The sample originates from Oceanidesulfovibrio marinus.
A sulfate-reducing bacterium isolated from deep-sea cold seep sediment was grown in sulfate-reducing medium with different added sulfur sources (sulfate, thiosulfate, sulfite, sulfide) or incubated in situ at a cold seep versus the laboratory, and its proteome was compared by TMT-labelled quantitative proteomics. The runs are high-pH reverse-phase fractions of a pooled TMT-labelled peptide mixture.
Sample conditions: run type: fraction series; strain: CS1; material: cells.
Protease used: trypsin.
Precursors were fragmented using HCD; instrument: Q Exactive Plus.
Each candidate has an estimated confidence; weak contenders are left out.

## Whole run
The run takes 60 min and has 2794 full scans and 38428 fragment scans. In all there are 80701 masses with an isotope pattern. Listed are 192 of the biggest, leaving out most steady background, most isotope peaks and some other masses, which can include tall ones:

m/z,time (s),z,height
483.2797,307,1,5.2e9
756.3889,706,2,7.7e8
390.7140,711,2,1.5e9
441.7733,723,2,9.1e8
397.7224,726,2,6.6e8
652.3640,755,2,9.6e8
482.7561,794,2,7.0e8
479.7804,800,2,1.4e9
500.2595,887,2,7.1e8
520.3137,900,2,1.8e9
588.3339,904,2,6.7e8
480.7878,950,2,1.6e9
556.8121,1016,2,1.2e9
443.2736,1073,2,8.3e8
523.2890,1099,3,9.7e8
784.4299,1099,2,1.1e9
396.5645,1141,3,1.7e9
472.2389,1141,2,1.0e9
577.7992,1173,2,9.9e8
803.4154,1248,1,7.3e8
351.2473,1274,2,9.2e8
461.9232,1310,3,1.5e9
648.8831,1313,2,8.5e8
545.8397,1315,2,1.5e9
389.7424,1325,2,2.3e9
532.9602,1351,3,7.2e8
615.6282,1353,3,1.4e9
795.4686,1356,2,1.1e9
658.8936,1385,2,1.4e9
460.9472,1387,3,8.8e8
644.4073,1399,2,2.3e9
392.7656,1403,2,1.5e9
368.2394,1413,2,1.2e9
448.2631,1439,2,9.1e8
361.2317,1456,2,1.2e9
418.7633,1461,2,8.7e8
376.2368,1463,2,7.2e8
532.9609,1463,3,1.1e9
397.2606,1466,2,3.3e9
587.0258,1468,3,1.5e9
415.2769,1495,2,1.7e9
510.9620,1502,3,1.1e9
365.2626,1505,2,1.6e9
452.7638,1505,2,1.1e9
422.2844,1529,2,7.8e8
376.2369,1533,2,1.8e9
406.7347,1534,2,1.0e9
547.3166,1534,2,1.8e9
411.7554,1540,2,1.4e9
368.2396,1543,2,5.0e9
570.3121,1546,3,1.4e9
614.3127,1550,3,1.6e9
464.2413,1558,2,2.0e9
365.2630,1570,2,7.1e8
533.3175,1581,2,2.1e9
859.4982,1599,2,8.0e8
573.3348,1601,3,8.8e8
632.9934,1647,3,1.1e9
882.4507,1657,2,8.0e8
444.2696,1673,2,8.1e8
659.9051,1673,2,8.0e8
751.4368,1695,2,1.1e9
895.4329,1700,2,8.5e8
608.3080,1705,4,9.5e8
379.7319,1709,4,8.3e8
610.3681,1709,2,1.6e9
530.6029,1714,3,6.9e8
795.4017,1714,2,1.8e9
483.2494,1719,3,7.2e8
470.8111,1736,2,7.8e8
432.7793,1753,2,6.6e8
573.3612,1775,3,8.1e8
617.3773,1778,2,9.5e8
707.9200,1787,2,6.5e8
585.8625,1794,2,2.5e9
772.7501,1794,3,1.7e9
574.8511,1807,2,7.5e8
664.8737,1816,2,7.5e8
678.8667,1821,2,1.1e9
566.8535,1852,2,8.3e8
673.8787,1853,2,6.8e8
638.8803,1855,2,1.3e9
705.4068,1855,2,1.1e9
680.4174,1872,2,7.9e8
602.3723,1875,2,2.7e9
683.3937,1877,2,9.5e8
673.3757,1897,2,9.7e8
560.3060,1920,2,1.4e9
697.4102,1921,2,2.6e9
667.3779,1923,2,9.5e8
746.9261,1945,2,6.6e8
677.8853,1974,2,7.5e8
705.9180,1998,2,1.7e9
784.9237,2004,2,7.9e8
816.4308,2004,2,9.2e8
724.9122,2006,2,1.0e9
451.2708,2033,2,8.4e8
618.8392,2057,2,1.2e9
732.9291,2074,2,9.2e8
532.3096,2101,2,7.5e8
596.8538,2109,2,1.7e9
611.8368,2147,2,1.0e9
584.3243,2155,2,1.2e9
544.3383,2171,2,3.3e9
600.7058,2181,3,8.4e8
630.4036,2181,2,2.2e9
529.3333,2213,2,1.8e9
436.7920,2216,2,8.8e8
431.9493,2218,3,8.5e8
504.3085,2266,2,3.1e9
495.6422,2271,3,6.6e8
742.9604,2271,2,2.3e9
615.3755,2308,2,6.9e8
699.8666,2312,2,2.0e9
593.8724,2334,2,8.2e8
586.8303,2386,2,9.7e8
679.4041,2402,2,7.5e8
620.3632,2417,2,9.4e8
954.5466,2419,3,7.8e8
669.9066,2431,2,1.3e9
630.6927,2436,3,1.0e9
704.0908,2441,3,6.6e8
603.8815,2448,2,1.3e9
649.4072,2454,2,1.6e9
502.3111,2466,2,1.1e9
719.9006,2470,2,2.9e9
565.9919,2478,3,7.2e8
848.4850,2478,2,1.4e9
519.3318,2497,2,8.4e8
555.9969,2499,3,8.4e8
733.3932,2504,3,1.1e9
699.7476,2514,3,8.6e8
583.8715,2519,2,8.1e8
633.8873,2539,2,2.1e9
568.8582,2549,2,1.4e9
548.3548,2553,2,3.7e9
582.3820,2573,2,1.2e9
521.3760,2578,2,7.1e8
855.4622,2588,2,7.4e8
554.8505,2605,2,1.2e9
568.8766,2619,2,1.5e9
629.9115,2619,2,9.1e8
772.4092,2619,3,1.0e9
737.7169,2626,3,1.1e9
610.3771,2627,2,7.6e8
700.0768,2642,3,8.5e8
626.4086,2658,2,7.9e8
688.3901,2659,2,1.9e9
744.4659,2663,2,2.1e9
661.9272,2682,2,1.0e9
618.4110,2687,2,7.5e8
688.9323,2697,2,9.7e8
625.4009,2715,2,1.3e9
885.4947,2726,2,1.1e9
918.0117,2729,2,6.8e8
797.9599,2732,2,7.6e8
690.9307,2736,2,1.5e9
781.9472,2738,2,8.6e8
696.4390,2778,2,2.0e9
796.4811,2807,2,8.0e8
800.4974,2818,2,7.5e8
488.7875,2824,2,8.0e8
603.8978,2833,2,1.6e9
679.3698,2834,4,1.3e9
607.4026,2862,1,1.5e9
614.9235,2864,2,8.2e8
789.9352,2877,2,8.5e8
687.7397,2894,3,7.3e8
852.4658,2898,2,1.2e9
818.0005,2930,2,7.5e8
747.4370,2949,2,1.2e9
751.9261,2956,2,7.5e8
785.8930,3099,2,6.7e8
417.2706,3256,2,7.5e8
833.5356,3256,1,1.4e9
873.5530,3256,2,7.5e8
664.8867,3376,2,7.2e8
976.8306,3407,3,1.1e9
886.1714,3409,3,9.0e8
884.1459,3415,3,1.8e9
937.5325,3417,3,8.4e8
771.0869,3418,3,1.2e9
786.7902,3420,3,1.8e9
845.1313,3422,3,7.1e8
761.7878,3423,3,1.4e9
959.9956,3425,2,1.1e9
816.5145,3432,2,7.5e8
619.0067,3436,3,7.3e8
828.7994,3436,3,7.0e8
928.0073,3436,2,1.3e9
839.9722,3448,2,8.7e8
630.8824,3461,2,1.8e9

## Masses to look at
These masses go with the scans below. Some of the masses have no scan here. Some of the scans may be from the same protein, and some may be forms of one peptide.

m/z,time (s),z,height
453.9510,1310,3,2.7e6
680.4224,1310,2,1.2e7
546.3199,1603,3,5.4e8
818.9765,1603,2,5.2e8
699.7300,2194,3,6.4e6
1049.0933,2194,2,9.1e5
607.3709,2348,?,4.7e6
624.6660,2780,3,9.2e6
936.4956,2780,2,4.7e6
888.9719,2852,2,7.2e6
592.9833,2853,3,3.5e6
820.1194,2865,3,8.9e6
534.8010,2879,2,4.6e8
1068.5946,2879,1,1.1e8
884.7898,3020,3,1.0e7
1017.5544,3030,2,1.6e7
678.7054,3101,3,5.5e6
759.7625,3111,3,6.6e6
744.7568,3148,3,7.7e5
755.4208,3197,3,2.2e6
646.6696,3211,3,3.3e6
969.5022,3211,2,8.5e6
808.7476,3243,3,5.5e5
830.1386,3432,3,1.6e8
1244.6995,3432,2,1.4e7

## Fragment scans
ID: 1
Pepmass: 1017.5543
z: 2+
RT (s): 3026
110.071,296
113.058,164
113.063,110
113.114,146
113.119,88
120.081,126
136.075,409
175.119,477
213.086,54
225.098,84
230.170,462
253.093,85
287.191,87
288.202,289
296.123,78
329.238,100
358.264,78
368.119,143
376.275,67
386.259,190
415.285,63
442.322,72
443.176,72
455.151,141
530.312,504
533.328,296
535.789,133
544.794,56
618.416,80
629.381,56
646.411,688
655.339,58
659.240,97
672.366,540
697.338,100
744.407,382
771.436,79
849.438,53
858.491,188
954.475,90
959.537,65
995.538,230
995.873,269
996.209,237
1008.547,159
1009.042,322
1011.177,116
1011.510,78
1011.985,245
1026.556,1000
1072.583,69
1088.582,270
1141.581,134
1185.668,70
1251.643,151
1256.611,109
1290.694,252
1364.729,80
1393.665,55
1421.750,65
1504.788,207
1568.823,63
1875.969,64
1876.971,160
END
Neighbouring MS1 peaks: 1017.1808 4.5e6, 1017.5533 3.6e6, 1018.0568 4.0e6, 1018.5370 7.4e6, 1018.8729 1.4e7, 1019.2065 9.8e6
Match: K[TMT6plex]GDVDTLNIFNNWIR (50%); else [TMT6plex]-KGDVDTLNIFNNWIR (40%)
Localization is not certain.
Source protein: Amino acid ABC transporter substrate-binding protein (DQK91_17565, A0A6P1ZCS0)
Annotation under the best match: 530.312 b3, 175.119 y1, 230.170 whole tag, 744.407 b5, 1009.042 p-NH3^2, 288.202 y2, 1290.694 y10, 1504.788 y12, 1008.547 p-H2O^2, 120.081 Imm-F, 1185.668 b9, 1072.583 b8, 415.285 b2, 629.381 b4, 849.438 y6

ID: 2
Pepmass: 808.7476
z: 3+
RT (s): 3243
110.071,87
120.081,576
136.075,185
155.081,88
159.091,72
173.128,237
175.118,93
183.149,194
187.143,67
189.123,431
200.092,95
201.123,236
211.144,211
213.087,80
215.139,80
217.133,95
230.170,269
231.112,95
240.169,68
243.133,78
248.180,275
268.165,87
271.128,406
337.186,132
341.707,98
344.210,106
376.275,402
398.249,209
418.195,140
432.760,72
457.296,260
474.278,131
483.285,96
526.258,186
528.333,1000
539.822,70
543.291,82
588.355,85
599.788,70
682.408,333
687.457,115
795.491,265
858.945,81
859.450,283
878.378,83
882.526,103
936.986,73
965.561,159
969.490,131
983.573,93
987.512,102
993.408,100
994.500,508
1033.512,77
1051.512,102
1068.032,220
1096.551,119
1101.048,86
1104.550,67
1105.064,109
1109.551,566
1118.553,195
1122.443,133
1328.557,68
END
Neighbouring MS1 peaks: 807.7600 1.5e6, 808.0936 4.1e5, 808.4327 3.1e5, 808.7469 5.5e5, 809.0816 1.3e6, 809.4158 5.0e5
Match: [TMT6plex]-NLAPGLSTLEDFNRDDFTVA (99%)
Source protein: Amino acid ABC transporter substrate-binding protein (DQK91_17565, A0A6P1ZCS0)
Annotation: 528.333 b3, 120.081 Imm-F, 1109.551 b18-H2O^2, 994.500 b16^2, 189.123 y2, 682.408 b5, 230.170 whole tag, 795.491 b6, 457.296 b2, 173.128 internal LS-CO, 201.123 internal LS, 1068.032 b17^2, 1118.553 b18^2, 965.561 b8-H2O, 344.210 b1, 882.526 b7, 983.573 b8, 155.081 internal PG, 268.165 internal PGL, 215.139 internal TL, 243.133 internal LE, 936.986 b15^2, 187.143 internal TL-CO

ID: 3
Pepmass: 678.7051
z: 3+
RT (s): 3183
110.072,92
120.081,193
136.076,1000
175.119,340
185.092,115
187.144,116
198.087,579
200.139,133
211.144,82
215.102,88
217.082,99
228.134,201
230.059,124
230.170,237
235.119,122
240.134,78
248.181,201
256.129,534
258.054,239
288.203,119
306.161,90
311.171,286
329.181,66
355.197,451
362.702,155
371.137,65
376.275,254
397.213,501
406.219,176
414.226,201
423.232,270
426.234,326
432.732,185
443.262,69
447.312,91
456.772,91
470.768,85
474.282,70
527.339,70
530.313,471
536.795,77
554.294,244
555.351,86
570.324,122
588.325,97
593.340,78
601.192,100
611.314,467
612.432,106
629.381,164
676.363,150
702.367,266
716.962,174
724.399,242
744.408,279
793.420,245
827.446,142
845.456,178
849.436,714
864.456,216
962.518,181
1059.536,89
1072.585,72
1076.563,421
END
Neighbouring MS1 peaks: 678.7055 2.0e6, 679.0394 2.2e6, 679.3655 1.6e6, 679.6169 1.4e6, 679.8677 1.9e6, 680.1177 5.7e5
Match: K[TMT6plex]GDVDTLNIFNNWIR (98%)
Source protein: Amino acid ABC transporter substrate-binding protein (DQK91_17565, A0A6P1ZCS0)
Annotation: 849.436 y6, 530.313 b3, 1076.563 y8, 175.119 y1, 311.171 internal TLN-H2O, 744.408 b5, 423.232 b6^2, 702.367 y5, 230.170 whole tag, 414.226 b6-H2O^2, 120.081 Imm-F, 962.518 y7, 845.456 b6, 629.381 b4, 827.446 b6-H2O, 288.203 y2, 588.325 y4, 1059.536 y8-NH3, 470.768 b7-H2O^2, 593.340 b9^2, 536.795 b8^2, 1072.585 b8, 474.282 y3, 329.181 internal TLN

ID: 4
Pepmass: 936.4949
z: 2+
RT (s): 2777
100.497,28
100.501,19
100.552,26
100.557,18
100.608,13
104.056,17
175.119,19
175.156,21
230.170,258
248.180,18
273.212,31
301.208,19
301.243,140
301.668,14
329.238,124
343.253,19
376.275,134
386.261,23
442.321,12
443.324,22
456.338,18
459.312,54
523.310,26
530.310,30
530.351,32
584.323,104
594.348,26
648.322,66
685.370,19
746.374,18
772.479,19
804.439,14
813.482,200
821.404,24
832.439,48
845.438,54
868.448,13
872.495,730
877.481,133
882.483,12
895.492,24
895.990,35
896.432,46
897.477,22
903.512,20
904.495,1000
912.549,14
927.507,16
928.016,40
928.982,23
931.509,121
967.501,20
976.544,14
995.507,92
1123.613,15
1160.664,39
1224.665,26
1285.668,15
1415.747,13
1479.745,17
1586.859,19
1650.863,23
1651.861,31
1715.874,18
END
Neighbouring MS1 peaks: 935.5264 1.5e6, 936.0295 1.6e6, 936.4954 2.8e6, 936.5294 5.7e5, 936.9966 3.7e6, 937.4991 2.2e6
Match: [TMT6plex]-VGM[Oxidation]DTFVPWAM[Oxidation]K[TMT6plex] (99%)
Source protein: Amino acid ABC transporter substrate-binding protein (DQK91_17565, A0A6P1ZCS0)
Annotation: 904.495 p-CH4SO^2, 230.170 whole tag, 813.482 y5-CH4SO, 301.243 a1, 376.275 y1, 877.481 y5, 329.238 b1, 931.509 b7-CH4SO, 584.323 b4-CH4SO, 995.507 b7, 648.322 b4, 459.312 y2-CH4SO, 832.439 b6-CH4SO, 896.432 b6, 1160.664 y8-CH4SO, 530.351 y3-CH4SO, 523.310 y2, 594.348 y3, 1224.665 y8, 386.261 b2, 685.370 b5-CH4SO, 1479.745 y11-CH4SO, 1285.668 b10-CH4SO, 1123.613 y7, 912.549 y6-CH4SO, 976.544 y6, 868.448 a6

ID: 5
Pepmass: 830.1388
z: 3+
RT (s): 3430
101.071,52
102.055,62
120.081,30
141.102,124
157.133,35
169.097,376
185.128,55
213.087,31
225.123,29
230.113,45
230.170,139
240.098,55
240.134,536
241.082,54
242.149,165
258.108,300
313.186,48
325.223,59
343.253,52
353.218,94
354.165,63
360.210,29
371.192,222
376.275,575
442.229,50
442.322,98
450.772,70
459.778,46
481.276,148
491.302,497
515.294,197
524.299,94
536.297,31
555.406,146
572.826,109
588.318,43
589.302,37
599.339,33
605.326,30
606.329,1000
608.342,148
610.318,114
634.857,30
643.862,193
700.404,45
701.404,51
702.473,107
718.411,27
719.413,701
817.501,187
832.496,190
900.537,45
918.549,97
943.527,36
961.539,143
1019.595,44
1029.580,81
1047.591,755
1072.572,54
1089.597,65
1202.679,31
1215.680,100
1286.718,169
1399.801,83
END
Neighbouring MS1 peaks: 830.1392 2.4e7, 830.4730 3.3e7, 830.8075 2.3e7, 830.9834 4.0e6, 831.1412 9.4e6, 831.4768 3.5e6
Match: [TMT6plex]-LVLFDTEPAALQEILN[Deamidated]DK[TMT6plex] (99%)
Source protein: Amino acid ABC transporter substrate-binding protein (DQK91_17565, A0A6P1ZCS0)
Annotation: 606.329 y3, 1047.591 b7, 719.413 y4, 376.275 y1, 240.134 internal PAA, 491.302 y2, 169.097 internal PA, 258.108 internal QE, 371.192 internal LQE, 832.496 y5, 817.501 b5, 1286.718 b10, 242.149 internal LQ, 481.276 y6^2, 555.406 b3, 961.539 y6, 230.170 whole tag, 141.102 internal PA-CO, 610.318 internal PAALQE, 702.473 b4, 1215.680 b9, 442.322 b2, 918.549 b6, 353.218 internal PAAL, 1399.801 b11, 1029.580 b7-H2O, 1089.597 y7, 102.055 Imm-E, 185.128 internal AL, 240.098 internal QE-H2O, 1072.572 y7-NH3, 101.071 Imm-Q, 343.253 b1, 701.404 y4-H2O, 442.229 internal ALQE, 313.186 internal ALQ, 230.113 internal QE-CO, 900.537 b6-H2O, 1019.595 a7, 588.318 y3-H2O, 589.302 y3-NH3, 943.527 y6-H2O, 157.133 internal AL-CO, 536.297 y7-H2O^2, 1202.679 y8, 120.081 Imm-F, 360.210 y4^2

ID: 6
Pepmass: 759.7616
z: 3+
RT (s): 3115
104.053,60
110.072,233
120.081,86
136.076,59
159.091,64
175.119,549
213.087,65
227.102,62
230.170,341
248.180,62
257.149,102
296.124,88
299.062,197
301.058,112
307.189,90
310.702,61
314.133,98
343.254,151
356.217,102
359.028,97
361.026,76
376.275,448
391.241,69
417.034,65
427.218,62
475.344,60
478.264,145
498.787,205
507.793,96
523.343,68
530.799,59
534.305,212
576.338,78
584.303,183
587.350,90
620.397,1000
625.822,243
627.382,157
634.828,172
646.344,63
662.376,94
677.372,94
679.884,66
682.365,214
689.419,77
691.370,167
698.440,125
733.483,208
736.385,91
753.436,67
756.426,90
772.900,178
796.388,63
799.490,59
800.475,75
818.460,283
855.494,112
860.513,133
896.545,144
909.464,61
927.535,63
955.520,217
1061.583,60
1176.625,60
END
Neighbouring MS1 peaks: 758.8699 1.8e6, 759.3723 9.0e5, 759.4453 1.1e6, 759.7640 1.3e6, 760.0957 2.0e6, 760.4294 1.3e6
Match: [TMT6plex]-FQAIEHPDTLYLPFK[TMT6plex] (99%)
Source protein: Amino acid ABC transporter substrate-binding protein (DQK91_17565, A0A6P1ZCS0)
Annotation: 620.397 y3, 376.275 y1, 230.170 whole tag, 818.460 b5, 625.822 b9-H2O^2, 110.072 Imm-H, 955.520 b6, 682.365 b10-H2O^2, 733.483 y4, 584.303 b8^2, 772.900 b11^2, 634.828 b9^2, 691.370 b10^2, 478.264 b6^2, 896.545 y5, 314.133 internal PDT, 296.124 internal PDT-H2O, 120.081 Imm-F, 576.338 b3, 689.419 b4, 523.343 y2, 213.087 internal PD, 427.218 internal PDTL, 310.702 y3^2, 136.076 Imm-Y

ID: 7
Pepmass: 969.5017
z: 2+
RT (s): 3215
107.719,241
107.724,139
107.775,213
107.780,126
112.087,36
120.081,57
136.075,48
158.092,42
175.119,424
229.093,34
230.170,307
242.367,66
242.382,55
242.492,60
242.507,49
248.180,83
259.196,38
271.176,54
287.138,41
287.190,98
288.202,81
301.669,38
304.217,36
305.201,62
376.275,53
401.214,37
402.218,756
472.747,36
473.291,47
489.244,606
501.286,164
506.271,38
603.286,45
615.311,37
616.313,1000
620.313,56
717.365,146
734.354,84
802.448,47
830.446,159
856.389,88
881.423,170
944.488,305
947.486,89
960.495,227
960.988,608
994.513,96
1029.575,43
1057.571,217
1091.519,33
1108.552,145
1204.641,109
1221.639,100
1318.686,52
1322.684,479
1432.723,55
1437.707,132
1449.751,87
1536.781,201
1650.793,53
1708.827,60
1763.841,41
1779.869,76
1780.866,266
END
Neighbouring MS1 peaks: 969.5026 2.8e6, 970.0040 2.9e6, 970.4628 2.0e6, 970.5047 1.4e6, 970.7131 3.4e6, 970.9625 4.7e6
Match: [TMT6plex]-GDVDTLNIFNNW[Dioxidation]IR (90%)
Source protein: Amino acid ABC transporter substrate-binding protein (DQK91_17565, A0A6P1ZCS0)
Annotation: 616.313 b4, 402.218 b2, 960.988 p-NH3^2, 489.244 y3-NH3, 1322.684 y10, 175.119 y1, 230.170 whole tag, 944.488 b7, 960.495 p-H2O^2, 1057.571 b8, 1536.781 y12, 881.423 y6, 501.286 b3, 830.446 b6, 717.365 b5, 1108.552 y8, 1437.707 y11, 1204.641 b9, 1221.639 y9, 287.190 b1, 994.513 y7, 734.354 y5, 288.202 y2, 120.081 Imm-F, 620.313 y4, 1432.723 b11, 271.176 y2-NH3, 1650.793 b12, 1318.686 b10, 802.448 a6, 473.291 a3, 603.286 y4-NH3, 1029.575 a8, 158.092 y1-NH3, 506.271 y3, 259.196 a1, 112.087 Imm-R-NH3, 229.093 internal NN, 1091.519 y8-NH3

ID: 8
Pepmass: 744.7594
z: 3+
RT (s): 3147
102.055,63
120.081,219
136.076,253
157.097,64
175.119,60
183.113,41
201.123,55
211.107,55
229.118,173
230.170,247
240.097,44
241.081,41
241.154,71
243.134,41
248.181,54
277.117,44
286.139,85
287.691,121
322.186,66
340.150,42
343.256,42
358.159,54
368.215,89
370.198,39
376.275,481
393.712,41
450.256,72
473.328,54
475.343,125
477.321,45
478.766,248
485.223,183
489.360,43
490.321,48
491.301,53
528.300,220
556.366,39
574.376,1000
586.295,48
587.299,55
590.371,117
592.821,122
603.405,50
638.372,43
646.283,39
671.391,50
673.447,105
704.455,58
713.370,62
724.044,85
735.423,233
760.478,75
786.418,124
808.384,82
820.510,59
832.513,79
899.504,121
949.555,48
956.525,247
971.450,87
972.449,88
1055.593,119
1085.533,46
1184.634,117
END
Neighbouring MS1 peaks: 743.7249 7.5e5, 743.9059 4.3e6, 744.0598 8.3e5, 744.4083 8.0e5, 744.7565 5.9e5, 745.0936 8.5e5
Match: [TMT6plex]-Q[Deamidated]LAQDLGVEVEFVPTK[TMT6plex] (70%); else [TMT6plex]-QLAQ[Deamidated]DLGVEVEFVPTK[TMT6plex] (25%)
Localization is not certain.
Source protein: Amino acid ABC transporter substrate-binding protein (DQK91_17565, A0A6P1ZCS0)
Annotation under the best match: 574.376 y3, 376.275 y1, 956.525 b7, 230.170 whole tag, 120.081 Imm-F, 229.118 internal DL, 786.418 b5, 287.691 y3^2, 899.504 b6, 1055.593 b8, 1184.634 b9, 673.447 y4, 286.139 internal DLG, 157.097 internal GV, 102.055 Imm-E, 820.510 y5, 201.123 internal DL-CO, 358.159 internal EVE, 671.391 b4, 949.555 y6, 477.321 y2, 277.117 internal EF, 340.150 internal EVE-H2O, 556.366 y3-H2O

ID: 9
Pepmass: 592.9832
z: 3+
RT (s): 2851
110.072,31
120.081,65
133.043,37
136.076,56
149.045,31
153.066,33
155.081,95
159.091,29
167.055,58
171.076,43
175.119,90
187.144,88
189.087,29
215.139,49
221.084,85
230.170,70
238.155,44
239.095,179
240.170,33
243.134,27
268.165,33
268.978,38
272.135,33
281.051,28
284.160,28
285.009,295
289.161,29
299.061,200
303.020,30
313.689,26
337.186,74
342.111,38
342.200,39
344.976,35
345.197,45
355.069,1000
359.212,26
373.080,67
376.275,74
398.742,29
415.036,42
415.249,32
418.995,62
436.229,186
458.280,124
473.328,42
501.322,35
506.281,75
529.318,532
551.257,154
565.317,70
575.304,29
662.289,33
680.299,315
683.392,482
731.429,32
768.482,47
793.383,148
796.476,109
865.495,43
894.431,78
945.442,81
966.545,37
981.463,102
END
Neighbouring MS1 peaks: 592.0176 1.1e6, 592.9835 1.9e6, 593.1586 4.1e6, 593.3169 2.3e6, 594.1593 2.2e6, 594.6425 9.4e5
Match: [TMT6plex]-N[Deamidated]LAPGLSTLEDFNR (99%)
Source protein: Amino acid ABC transporter substrate-binding protein (DQK91_17565, A0A6P1ZCS0)
Annotation: 529.318 b3, 683.392 b5, 680.299 y5, 436.229 y3, 551.257 y4, 793.383 y6, 458.280 b2, 796.476 b6, 981.463 y8, 155.081 internal PG, 175.119 y1, 187.144 internal TL-CO, 894.431 y7, 230.170 whole tag, 120.081 Imm-F, 215.139 internal TL, 768.482 a6, 345.197 b1, 171.076 internal ST-H2O, 865.495 b7-H2O, 966.545 b8-H2O, 501.322 a3, 268.165 internal PGL, 662.289 y5-H2O, 272.135 y2-NH3, 189.087 internal ST, 289.161 y2, 243.134 internal LE

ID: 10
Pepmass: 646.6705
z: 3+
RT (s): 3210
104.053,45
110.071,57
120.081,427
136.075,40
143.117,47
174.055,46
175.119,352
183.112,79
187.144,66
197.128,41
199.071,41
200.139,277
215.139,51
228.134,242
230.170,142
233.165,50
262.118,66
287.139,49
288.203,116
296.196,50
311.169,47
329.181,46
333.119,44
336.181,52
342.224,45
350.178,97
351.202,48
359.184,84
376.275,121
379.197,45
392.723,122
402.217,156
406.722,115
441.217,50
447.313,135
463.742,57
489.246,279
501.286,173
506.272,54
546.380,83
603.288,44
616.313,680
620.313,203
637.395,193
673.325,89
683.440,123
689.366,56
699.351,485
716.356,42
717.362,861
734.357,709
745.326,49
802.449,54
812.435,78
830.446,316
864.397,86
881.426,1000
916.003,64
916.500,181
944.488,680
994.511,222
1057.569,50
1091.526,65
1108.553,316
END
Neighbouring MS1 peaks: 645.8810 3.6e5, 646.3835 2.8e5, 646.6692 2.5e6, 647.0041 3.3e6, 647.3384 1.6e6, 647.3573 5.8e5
Same neutral mass as scan 7, at another charge and at about the same time. The peaks in common include scan 7's y1, y2, y3, y4, y5, y6, y7 and y8.
Match: [TMT6plex]-GDVDTLNIFNNW[Dioxidation]IR (90%)
Source protein: Amino acid ABC transporter substrate-binding protein (DQK91_17565, A0A6P1ZCS0)
Annotation: 881.426 y6, 717.362 b5, 734.357 y5, 616.313 b4, 944.488 b7, 699.351 b5-H2O, 120.081 Imm-F, 175.119 y1, 830.446 b6, 1108.553 y8, 489.246 y3-NH3, 200.139 internal LN-CO, 228.134 internal LN, 994.511 y7, 620.313 y4, 916.500 a7, 501.286 b3, 402.217 b2, 230.170 whole tag, 288.203 y2, 864.397 y6-NH3, 812.435 b6-H2O, 262.118 internal FN, 187.144 internal TL-CO, 1091.526 y8-NH3, 689.366 a5, 802.449 a6, 506.272 y3, 215.139 internal TL, 1057.569 b8, 441.217 y6^2, 311.169 internal TLN-H2O, 329.181 internal TLN, 333.119 internal NW[Dioxidation], 603.288 y4-NH3, 197.128 internal TL-H2O

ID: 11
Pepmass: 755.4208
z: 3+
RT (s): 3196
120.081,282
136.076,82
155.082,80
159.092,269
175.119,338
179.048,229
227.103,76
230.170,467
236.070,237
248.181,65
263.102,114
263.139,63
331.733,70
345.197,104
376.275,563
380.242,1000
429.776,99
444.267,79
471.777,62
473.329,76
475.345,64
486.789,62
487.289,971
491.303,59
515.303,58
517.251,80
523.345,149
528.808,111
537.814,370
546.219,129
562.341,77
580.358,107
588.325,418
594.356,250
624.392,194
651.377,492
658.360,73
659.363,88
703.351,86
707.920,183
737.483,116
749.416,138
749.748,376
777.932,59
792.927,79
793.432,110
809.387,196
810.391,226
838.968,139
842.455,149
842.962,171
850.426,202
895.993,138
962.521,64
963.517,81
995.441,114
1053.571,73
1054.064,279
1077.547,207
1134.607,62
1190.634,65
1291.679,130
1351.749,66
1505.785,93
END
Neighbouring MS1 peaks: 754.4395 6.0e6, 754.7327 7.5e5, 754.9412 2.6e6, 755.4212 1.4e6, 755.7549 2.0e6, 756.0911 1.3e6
Match: [TMT6plex]-K[TMT6plex]GDVDTLNIFN[Deamidated]NWIR (99%)
Source protein: Amino acid ABC transporter substrate-binding protein (DQK91_17565, A0A6P1ZCS0)
Annotation: 380.242 b3^2, 487.289 b5^2, 651.377 b8^2, 230.170 whole tag, 588.325 y4, 749.748 p-NH3^3, 537.814 b6^2, 175.119 y1, 120.081 Imm-F, 159.092 Imm-W, 594.356 b7^2, 1077.547 y8, 850.426 y6, 707.920 b9^2, 838.968 b11^2, 749.416 p-H2O^3, 895.993 b12^2, 1291.679 y10, 263.102 internal FN[Deamidated], 528.808 b6-H2O^2, 429.776 b4^2, 1505.785 y12, 703.351 y5, 1190.634 y9

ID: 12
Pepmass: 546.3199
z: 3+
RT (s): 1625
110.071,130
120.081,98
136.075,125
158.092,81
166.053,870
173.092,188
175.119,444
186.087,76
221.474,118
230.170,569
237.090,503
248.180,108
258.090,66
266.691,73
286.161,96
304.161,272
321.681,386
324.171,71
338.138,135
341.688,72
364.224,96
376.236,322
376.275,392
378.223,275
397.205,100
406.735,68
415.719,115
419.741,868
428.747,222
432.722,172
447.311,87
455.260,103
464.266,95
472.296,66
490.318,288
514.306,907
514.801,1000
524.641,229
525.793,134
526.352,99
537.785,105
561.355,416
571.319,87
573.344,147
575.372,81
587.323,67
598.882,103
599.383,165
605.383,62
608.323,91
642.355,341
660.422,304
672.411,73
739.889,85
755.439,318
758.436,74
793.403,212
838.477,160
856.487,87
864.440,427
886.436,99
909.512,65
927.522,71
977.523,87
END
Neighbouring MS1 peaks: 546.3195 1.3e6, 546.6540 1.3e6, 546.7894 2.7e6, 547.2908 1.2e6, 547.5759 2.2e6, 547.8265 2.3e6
Match: [TMT6plex]-NYTGQAIVANK[TMT6plex] (99%)
Source protein: Amino acid ABC transporter substrate-binding protein (DQK91_17565, A0A6P1ZCS0)
Annotation: 230.170 whole tag, 864.440 b6, 561.355 y3, 376.275 y1, 660.422 y4, 490.318 y2, 793.403 b5, 136.075 Imm-Y, 608.323 b3, 977.523 b7

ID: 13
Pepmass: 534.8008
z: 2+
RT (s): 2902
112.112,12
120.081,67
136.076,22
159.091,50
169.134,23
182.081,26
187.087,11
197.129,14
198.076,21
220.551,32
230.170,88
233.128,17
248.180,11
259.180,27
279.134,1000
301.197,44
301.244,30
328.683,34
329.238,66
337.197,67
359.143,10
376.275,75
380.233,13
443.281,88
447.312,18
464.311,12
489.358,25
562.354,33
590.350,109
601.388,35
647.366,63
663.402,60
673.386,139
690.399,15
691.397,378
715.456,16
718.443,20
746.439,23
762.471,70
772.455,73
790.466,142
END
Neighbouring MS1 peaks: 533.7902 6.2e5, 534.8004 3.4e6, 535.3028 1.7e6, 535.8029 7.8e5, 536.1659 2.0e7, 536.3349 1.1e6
Match: [TMT6plex]-VNFTVPY (99%)
Source protein: Amino acid ABC transporter substrate-binding protein (DQK91_17565, A0A6P1ZCS0)
Annotation: 279.134 y2, 691.397 b4, 790.466 b5, 673.386 b4-H2O, 590.350 b3, 443.281 b2, 230.170 whole tag, 772.455 b5-H2O, 762.471 a5, 120.081 Imm-F, 329.238 b1, 663.402 a4, 562.354 a3, 301.244 a1, 182.081 y1, 169.134 internal VP-CO, 136.076 Imm-Y, 197.129 internal VP

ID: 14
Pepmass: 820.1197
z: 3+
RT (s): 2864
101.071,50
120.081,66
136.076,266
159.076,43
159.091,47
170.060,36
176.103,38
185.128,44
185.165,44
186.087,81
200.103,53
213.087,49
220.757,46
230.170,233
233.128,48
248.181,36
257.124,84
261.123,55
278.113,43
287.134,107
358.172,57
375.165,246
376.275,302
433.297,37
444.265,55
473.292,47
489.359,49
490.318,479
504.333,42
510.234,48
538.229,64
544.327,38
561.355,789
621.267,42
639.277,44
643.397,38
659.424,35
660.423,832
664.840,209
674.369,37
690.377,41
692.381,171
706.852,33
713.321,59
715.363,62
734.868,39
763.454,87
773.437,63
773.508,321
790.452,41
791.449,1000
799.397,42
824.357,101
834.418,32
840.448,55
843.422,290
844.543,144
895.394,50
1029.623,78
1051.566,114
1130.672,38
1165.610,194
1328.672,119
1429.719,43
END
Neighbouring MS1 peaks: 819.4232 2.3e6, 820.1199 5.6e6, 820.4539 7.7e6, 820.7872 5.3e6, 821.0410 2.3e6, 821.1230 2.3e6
Relative to scan 12, this peptide measures about 821.40 Da heavier. Shared peaks include scan 12's y1, y2, y3 and y4. Moved by the same mass: that scan's b3 to 1429.719 (b10 here).
Match: [TMT6plex]-VN[Deamidated]FTVPYNYTGQAIVANK[TMT6plex] (98%)
Source protein: Amino acid ABC transporter substrate-binding protein (DQK91_17565, A0A6P1ZCS0)
Annotation: 791.449 b5, 660.423 y4, 561.355 y3, 490.318 y2, 773.508 y5, 376.275 y1, 136.076 Imm-Y, 375.165 internal PYN, 230.170 whole tag, 1165.610 b8, 692.381 b4, 844.543 y6, 1328.672 b9, 1051.566 b7, 287.134 internal TGQ, 763.454 a5, 257.124 internal GQA, 186.087 internal GQ, 1029.623 y8, 120.081 Imm-F, 538.229 internal PYNY, 773.437 b5-H2O, 358.172 internal TGQA, 261.123 internal PY, 444.265 b2, 200.103 internal QA, 101.071 Imm-Q, 233.128 internal PY-CO, 473.292 y2-NH3, 639.277 internal PYNYT, 185.128 internal AI, 159.076 internal TG, 1429.719 b10, 278.113 internal YN, 544.327 y3-NH3, 643.397 y4-NH3, 1130.672 y9, 674.369 b4-H2O

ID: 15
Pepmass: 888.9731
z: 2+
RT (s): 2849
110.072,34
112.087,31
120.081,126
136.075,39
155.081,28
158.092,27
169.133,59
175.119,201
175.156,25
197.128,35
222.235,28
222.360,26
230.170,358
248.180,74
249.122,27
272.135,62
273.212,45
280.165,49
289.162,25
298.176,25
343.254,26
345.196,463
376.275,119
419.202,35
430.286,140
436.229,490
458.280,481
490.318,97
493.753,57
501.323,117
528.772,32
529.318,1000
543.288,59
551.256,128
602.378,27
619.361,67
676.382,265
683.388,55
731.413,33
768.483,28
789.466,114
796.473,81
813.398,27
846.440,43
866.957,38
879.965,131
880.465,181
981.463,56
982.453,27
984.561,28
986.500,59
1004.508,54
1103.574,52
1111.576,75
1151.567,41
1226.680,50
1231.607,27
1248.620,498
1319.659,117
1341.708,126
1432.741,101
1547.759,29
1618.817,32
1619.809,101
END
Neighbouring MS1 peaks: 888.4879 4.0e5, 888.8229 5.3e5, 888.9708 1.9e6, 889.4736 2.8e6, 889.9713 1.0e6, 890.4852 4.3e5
The same neutral mass as scan 9, at another charge and at about the same time. The peaks in common include scan 9's b3, b5, b6, y1, y2, y3, y4 and y8.
Match: [TMT6plex]-N[Deamidated]LAPGLSTLEDFNR (99%)
Source protein: Amino acid ABC transporter substrate-binding protein (DQK91_17565, A0A6P1ZCS0)
Annotation: 529.318 b3, 1248.620 y11, 436.229 y3, 458.280 b2, 345.196 b1, 230.170 whole tag, 175.119 y1, 880.465 p-H2O^2 M+1, 430.286 a2, 879.965 p-H2O^2, 551.256 y4, 1341.708 b11, 120.081 Imm-F, 501.323 a3, 1319.659 y12, 1432.741 y13, 796.473 b6, 272.135 y2-NH3, 981.463 y8, 683.388 b5, 1226.680 b10, 1151.567 y10, 419.202 y3-NH3, 112.087 Imm-R-NH3, 984.561 b8, 768.483 a6, 155.081 internal PG, 158.092 y1-NH3, 289.162 y2

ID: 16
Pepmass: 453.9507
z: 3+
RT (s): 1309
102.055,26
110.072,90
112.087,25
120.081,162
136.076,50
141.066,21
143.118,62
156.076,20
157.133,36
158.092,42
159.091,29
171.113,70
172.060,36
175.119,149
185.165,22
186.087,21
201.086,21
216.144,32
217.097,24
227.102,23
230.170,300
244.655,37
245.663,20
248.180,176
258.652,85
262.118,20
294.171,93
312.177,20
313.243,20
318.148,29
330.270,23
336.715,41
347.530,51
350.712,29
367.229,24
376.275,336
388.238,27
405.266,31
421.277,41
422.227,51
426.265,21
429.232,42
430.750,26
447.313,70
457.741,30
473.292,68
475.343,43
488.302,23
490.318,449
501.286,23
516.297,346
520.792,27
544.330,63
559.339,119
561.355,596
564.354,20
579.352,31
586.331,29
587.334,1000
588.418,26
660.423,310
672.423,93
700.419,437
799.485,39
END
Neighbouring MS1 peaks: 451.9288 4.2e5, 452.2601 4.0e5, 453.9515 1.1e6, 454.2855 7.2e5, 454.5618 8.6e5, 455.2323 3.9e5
Relative to scan 12, the neutral mass is about 277.11 Da lighter. Shared peaks include scan 12's y1, y2, y3 and y4. Moved by the same mass: that scan's b5 to 516.297 (b3 here), b6 to 587.334 (b4 here), b7 to 700.419 (b5 here).
Match: [TMT6plex]-TGQAIVANK[TMT6plex] (99%)
Source protein: Amino acid ABC transporter substrate-binding protein (DQK91_17565, A0A6P1ZCS0)
Annotation: 587.334 b4, 561.355 y3, 490.318 y2, 700.419 b5, 516.297 b3, 376.275 y1, 660.423 y4, 230.170 whole tag, 559.339 a4, 672.423 a5, 171.113 internal VA, 473.292 y2-NH3, 544.330 y3-NH3, 143.118 internal VA-CO, 158.092 internal GQ-CO, 799.485 b6, 388.238 b2, 488.302 a3, 186.087 internal GQ, 245.663 y2^2

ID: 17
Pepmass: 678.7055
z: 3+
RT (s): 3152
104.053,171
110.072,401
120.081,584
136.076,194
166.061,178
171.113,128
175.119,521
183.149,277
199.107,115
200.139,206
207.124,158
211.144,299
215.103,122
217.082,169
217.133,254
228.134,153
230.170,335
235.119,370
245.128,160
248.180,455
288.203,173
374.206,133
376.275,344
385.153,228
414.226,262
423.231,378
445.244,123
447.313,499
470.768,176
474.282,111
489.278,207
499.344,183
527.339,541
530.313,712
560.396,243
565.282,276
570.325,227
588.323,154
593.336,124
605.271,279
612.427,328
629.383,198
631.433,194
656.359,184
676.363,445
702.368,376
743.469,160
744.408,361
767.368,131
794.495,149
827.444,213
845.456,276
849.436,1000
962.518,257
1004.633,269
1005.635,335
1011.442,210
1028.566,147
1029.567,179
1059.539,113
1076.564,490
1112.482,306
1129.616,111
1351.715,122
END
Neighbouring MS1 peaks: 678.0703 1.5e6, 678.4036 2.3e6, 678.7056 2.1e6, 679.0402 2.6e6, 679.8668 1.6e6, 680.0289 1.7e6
The same precursor as scan 3. Shared peaks include scan 3's y1, y2, y3, y4, y5, y6, y7 and y8.
Match: K[TMT6plex]GDVDTLNIFNNWIR (95%)
Source protein: Amino acid ABC transporter substrate-binding protein (DQK91_17565, A0A6P1ZCS0)
Annotation: 849.436 y6, 530.313 b3, 120.081 Imm-F, 175.119 y1, 1076.564 y8, 423.231 b6^2, 702.368 y5, 744.408 b5, 230.170 whole tag, 845.456 b6, 414.226 b6-H2O^2, 962.518 y7, 827.444 b6-H2O, 629.383 b4, 470.768 b7-H2O^2, 288.203 y2, 588.323 y4, 593.336 b9^2, 1059.539 y8-NH3, 474.282 y3

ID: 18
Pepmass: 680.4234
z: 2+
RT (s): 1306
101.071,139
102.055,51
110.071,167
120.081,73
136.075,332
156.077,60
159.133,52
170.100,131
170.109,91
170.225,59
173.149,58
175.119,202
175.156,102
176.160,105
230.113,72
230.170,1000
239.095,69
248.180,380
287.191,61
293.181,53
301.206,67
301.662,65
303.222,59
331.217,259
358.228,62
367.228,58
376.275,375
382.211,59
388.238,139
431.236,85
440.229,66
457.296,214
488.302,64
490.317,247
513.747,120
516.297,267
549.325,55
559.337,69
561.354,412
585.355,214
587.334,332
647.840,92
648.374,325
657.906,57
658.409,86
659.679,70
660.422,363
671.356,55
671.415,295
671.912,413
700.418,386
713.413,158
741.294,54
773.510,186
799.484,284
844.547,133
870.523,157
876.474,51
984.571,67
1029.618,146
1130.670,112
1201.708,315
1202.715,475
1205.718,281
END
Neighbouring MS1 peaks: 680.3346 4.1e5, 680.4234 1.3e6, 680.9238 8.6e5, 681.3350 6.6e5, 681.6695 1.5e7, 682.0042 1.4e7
The same neutral mass as scan 16, at another charge and at about the same time. Recurring here: that scan's b3, b4, b5, b6, y1, y2, y3 and y4.
Match: [TMT6plex]-TGQAIVANK[TMT6plex] (99%)
Source protein: Amino acid ABC transporter substrate-binding protein (DQK91_17565, A0A6P1ZCS0)
Annotation: 230.170 whole tag, 671.912 p-NH3^2, 561.354 y3, 700.418 b5, 376.275 y1, 660.422 y4, 587.334 b4, 671.415 p-H2O^2, 799.484 b6, 516.297 b3, 331.217 b1, 490.317 y2, 773.510 y5, 870.523 b7, 1029.618 y8, 388.238 b2, 101.071 Imm-Q, 844.547 y6, 559.337 a4, 984.571 b8, 488.302 a3, 303.222 a1

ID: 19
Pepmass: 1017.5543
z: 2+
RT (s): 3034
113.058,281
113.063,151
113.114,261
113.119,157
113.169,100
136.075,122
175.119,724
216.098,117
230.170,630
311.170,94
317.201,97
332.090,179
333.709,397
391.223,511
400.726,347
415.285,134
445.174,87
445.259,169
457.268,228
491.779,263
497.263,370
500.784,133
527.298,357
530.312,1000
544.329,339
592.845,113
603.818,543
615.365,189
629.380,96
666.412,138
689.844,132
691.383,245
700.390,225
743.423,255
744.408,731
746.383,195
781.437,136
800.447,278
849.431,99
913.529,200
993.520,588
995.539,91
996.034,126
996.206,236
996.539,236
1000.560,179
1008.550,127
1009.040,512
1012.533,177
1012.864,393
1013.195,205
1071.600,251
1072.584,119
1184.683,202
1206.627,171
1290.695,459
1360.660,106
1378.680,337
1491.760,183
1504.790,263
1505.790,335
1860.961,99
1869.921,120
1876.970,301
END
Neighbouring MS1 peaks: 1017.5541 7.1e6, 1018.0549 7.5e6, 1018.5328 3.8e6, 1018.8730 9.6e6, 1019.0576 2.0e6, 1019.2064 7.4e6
The same neutral mass as scan 3, in a different charge state, but 2 min earlier. The peaks in common include that scan's b3, b4, b5, b8, y1 and y6.
Match: K[TMT6plex]GDVDTLNIFNNWIR (60%); else [TMT6plex]-KGDVDTLNIFNNWIR (20%); else another sequence or form (20%)
Localization is not certain.
Source protein: Amino acid ABC transporter substrate-binding protein (DQK91_17565, A0A6P1ZCS0), if the peptide is right
Annotation under the best match: 530.312 b3, 744.408 b5, 175.119 y1, 230.170 whole tag, 1009.040 p-NH3^2, 1290.695 y10, 1505.790 y12 M+1, 1504.790 y12, 415.285 b2, 1008.550 p-H2O^2, 1072.584 b8, 849.431 y6, 629.380 b4

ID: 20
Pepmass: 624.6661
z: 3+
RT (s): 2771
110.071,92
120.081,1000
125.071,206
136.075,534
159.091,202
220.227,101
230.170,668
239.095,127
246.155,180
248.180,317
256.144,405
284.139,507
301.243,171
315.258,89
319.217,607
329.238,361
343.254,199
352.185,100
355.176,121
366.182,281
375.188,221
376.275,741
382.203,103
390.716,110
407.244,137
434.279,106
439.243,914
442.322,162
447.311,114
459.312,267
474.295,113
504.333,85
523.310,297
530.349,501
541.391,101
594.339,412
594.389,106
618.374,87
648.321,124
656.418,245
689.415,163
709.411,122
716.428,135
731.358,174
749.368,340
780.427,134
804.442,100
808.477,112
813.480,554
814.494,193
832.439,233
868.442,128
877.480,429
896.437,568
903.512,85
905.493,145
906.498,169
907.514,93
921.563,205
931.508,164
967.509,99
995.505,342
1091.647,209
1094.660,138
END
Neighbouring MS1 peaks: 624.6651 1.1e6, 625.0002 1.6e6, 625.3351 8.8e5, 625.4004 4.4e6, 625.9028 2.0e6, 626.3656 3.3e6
Same neutral mass as scan 4, at another charge and at about the same time. Shared peaks include scan 4's b1, b4, b6, b7, y1, y2 and y5.
Match: [TMT6plex]-VGM[Oxidation]DTFVPWAM[Oxidation]K[TMT6plex] (99%)
Source protein: Amino acid ABC transporter substrate-binding protein (DQK91_17565, A0A6P1ZCS0)
Annotation: 120.081 Imm-F, 439.243 y5^2, 376.275 y1, 230.170 whole tag, 896.437 b6, 813.480 y5-CH4SO, 530.349 y3-CH4SO, 877.480 y5, 329.238 b1, 995.505 b7, 749.368 b5, 523.310 y2, 459.312 y2-CH4SO, 832.439 b6-CH4SO, 159.091 Imm-W, 731.358 b5-H2O, 301.243 a1, 931.508 b7-CH4SO, 407.244 y5-CH4SO^2, 716.428 y4-CH4SO, 780.427 y4, 868.442 a6, 648.321 b4, 355.176 internal PWA, 390.716 y4^2, 382.203 y4-NH3^2, 967.509 a7
Probably co-isolated: [TMT6plex]-VLVDFAK[TMT6plex] (2+), giving 442.322 b2, 447.311 y2, 541.391 b3, 656.418 b4, 709.411 y4, 808.477 y5, 921.563 y6

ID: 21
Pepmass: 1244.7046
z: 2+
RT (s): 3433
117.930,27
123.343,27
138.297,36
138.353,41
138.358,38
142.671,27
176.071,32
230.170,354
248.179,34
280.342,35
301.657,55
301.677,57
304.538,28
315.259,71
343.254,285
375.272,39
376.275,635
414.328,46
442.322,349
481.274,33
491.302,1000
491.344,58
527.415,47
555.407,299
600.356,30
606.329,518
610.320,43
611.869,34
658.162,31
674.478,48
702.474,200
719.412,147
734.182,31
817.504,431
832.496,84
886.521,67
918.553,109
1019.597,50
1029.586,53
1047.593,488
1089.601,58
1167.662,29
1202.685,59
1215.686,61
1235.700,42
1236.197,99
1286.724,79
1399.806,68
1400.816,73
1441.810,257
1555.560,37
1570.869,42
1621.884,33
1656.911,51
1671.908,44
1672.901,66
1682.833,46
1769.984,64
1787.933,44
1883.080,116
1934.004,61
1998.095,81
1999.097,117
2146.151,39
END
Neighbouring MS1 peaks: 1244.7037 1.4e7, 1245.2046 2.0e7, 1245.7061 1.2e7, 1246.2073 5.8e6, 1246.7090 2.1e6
The same neutral mass as scan 5, in a different charge state and at about the same time. Shared peaks include that scan's b11, y1, y2, y3, y4, y5, y7 and y8.
Match: [TMT6plex]-LVLFDTEPAALQEILN[Deamidated]DK[TMT6plex] (99%)
Source protein: Amino acid ABC transporter substrate-binding protein (DQK91_17565, A0A6P1ZCS0)
Annotation: 491.302 y2, 376.275 y1, 606.329 y3, 1047.593 b7, 817.504 b5, 230.170 whole tag, 442.322 b2, 555.407 b3, 343.254 b1, 1441.810 y11, 702.474 b4, 719.412 y4, 1999.097 b16 M+1, 1883.080 b15, 918.553 b6, 1236.197 p-NH3^2, 832.496 y5, 1998.095 b16, 1286.724 b10, 1400.816 b11 M+1, 315.259 a1, 1399.806 b11, 1672.901 y13 M+1, 1769.984 b14, 1215.686 b9, 1934.004 y15, 1202.685 y8, 1089.601 y7, 1029.586 b7-H2O, 1656.911 b13, 1019.597 a7, 674.478 a4, 527.415 a3, 414.328 a2, 1671.908 y13, 610.320 internal PAALQE, 1570.869 y12, 1235.700 p-H2O^2, 2146.151 y17, 481.274 internal PAALQ

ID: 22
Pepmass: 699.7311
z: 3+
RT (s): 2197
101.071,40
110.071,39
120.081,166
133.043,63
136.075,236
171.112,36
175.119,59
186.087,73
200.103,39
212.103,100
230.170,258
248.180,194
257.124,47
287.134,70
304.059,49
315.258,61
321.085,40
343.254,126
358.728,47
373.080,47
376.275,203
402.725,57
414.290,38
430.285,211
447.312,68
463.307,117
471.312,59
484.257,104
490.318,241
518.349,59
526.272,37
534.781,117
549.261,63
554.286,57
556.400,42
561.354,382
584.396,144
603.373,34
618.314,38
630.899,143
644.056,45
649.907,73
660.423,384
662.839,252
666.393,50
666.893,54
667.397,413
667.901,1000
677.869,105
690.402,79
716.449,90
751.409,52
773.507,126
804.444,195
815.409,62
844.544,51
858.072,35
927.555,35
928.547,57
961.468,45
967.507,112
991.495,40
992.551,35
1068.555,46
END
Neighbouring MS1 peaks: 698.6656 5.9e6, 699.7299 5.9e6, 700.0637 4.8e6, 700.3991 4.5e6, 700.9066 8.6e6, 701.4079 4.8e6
Against scan 12, the neutral mass is about 460.23 Da heavier. Shared peaks include that scan's y1, y2, y3 and y4. Moved by the same mass: scan 12's b3 to 1068.555 (b7 here).
Match: [TMT6plex]-TVPYNYTGQAIVANK[TMT6plex] (99%)
Source protein: Amino acid ABC transporter substrate-binding protein (DQK91_17565, A0A6P1ZCS0)
Annotation: 660.423 y4, 561.354 y3, 230.170 whole tag, 490.318 y2, 136.075 Imm-Y, 430.285 b2, 376.275 y1, 804.444 b5, 773.507 y5, 967.507 b6, 690.402 b4, 287.134 internal TGQ, 844.544 y6, 257.124 internal GQA, 1068.555 b7, 101.071 Imm-Q

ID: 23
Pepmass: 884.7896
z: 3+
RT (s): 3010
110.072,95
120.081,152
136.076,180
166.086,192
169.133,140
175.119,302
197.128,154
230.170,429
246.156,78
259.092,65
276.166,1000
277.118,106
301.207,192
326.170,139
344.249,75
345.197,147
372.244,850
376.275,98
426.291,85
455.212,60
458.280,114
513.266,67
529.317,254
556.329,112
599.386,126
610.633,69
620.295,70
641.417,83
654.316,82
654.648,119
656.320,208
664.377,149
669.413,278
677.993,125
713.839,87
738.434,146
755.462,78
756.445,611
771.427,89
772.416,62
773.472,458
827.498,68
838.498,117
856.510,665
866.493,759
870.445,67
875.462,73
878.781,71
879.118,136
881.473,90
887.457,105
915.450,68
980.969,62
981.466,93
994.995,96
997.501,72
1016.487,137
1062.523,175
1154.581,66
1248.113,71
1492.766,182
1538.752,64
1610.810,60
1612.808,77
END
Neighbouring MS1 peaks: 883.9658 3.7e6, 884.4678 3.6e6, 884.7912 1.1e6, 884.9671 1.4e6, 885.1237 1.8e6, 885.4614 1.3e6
Compared with scan 15, the neutral mass is about 875.42 Da heavier. The peaks in common include scan 15's b1, b2, b3 and y1.
Match: [TMT6plex]-N[Deamidated]LAPGLSTLEDFNRDDFTVAAR (85%); else another sequence or form (15%)
Source protein: Amino acid ABC transporter substrate-binding protein (DQK91_17565, A0A6P1ZCS0)
Annotation: 230.170 whole tag, 175.119 y1, 529.317 b3, 656.320 y11^2, 1062.523 y19^2, 120.081 Imm-F, 664.377 y6, 345.197 b1, 879.118 p-NH3^3, 458.280 b2, 994.995 b16^2, 713.839 y12^2, 246.156 y2, 878.781 p-H2O^3, 1154.581 y21^2

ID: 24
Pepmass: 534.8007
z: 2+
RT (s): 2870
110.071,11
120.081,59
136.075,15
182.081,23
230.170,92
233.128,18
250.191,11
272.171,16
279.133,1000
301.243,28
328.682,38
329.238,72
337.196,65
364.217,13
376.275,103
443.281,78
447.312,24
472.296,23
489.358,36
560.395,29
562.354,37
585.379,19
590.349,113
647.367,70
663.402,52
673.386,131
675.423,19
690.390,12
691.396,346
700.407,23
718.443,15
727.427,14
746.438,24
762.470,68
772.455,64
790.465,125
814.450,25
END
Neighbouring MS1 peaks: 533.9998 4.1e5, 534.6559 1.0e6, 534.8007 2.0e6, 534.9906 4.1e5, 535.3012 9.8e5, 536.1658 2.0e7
The same precursor as scan 13. Shared peaks include that scan's b1, b2, b3, b4, b5, y1 and y2.
Match: [TMT6plex]-VNFTVPY (99%)
Source protein: Amino acid ABC transporter substrate-binding protein (DQK91_17565, A0A6P1ZCS0)
Annotation: 279.133 y2, 691.396 b4, 673.386 b4-H2O, 790.465 b5, 590.349 b3, 230.170 whole tag, 443.281 b2, 329.238 b1, 762.470 a5, 772.455 b5-H2O, 120.081 Imm-F, 663.402 a4, 562.354 a3, 301.243 a1, 182.081 y1, 136.075 Imm-Y

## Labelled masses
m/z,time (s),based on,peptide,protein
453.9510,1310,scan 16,[TMT6plex]-TGQAIVANK[TMT6plex],Amino acid ABC transporter substrate-binding protein (A0A6P1ZCS0)
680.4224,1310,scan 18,[TMT6plex]-TGQAIVANK[TMT6plex],Amino acid ABC transporter substrate-binding protein (A0A6P1ZCS0)
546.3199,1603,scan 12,[TMT6plex]-NYTGQAIVANK[TMT6plex],Amino acid ABC transporter substrate-binding protein (A0A6P1ZCS0)
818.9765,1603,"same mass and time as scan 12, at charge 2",[TMT6plex]-NYTGQAIVANK[TMT6plex],Amino acid ABC transporter substrate-binding protein (A0A6P1ZCS0)
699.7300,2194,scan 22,[TMT6plex]-TVPYNYTGQAIVANK[TMT6plex],Amino acid ABC transporter substrate-binding protein (A0A6P1ZCS0)
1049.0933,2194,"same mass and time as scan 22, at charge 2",[TMT6plex]-TVPYNYTGQAIVANK[TMT6plex],Amino acid ABC transporter substrate-binding protein (A0A6P1ZCS0)
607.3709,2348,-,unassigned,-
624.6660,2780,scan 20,[TMT6plex]-VGM[Oxidation]DTFVPWAM[Oxidation]K[TMT6plex],Amino acid ABC transporter substrate-binding protein (A0A6P1ZCS0)
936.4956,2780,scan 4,[TMT6plex]-VGM[Oxidation]DTFVPWAM[Oxidation]K[TMT6plex],Amino acid ABC transporter substrate-binding protein (A0A6P1ZCS0)
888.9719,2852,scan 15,[TMT6plex]-N[Deamidated]LAPGLSTLEDFNR,Amino acid ABC transporter substrate-binding protein (A0A6P1ZCS0)
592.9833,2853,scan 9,[TMT6plex]-N[Deamidated]LAPGLSTLEDFNR,Amino acid ABC transporter substrate-binding protein (A0A6P1ZCS0)
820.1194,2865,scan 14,[TMT6plex]-VN[Deamidated]FTVPYNYTGQAIVANK[TMT6plex],Amino acid ABC transporter substrate-binding protein (A0A6P1ZCS0)
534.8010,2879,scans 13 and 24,[TMT6plex]-VNFTVPY,Amino acid ABC transporter substrate-binding protein (A0A6P1ZCS0)
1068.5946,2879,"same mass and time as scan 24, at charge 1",[TMT6plex]-VNFTVPY,Amino acid ABC transporter substrate-binding protein (A0A6P1ZCS0)
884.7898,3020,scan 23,[TMT6plex]-N[Deamidated]LAPGLSTLEDFNRDDFTVAAR,Amino acid ABC transporter substrate-binding protein (A0A6P1ZCS0)
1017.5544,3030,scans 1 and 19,K[TMT6plex]GDVDTLNIFNNWIR (uncertain),"Amino acid ABC transporter substrate-binding protein (A0A6P1ZCS0), if the peptide is right"
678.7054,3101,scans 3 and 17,K[TMT6plex]GDVDTLNIFNNWIR,Amino acid ABC transporter substrate-binding protein (A0A6P1ZCS0)
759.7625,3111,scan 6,[TMT6plex]-FQAIEHPDTLYLPFK[TMT6plex],Amino acid ABC transporter substrate-binding protein (A0A6P1ZCS0)
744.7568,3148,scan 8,[TMT6plex]-Q[Deamidated]LAQDLGVEVEFVPTK[TMT6plex] (site uncertain),Amino acid ABC transporter substrate-binding protein (A0A6P1ZCS0)
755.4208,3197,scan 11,[TMT6plex]-K[TMT6plex]GDVDTLNIFN[Deamidated]NWIR,Amino acid ABC transporter substrate-binding protein (A0A6P1ZCS0)
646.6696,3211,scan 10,[TMT6plex]-GDVDTLNIFNNW[Dioxidation]IR,Amino acid ABC transporter substrate-binding protein (A0A6P1ZCS0)
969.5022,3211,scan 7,[TMT6plex]-GDVDTLNIFNNW[Dioxidation]IR,Amino acid ABC transporter substrate-binding protein (A0A6P1ZCS0)
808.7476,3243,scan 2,[TMT6plex]-NLAPGLSTLEDFNRDDFTVA,Amino acid ABC transporter substrate-binding protein (A0A6P1ZCS0)
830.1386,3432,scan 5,[TMT6plex]-LVLFDTEPAALQEILN[Deamidated]DK[TMT6plex],Amino acid ABC transporter substrate-binding protein (A0A6P1ZCS0)
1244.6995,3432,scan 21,[TMT6plex]-LVLFDTEPAALQEILN[Deamidated]DK[TMT6plex],Amino acid ABC transporter substrate-binding protein (A0A6P1ZCS0)

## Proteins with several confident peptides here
- Scans 1, 2, 3, 4, 5, 6, 7, 8, 9, 10, 11, 12, 13, 14, 15, 16, 17, 18, 20, 21, 22, 23 and 24: 14 peptides of Amino acid ABC transporter substrate-binding protein (DQK91_17565, A0A6P1ZCS0). These scans cover residues 50-61, 77-92, 122-161, 179-196, 209-223 and 237-251 of its 277 residues. Scan 19 may belong here too.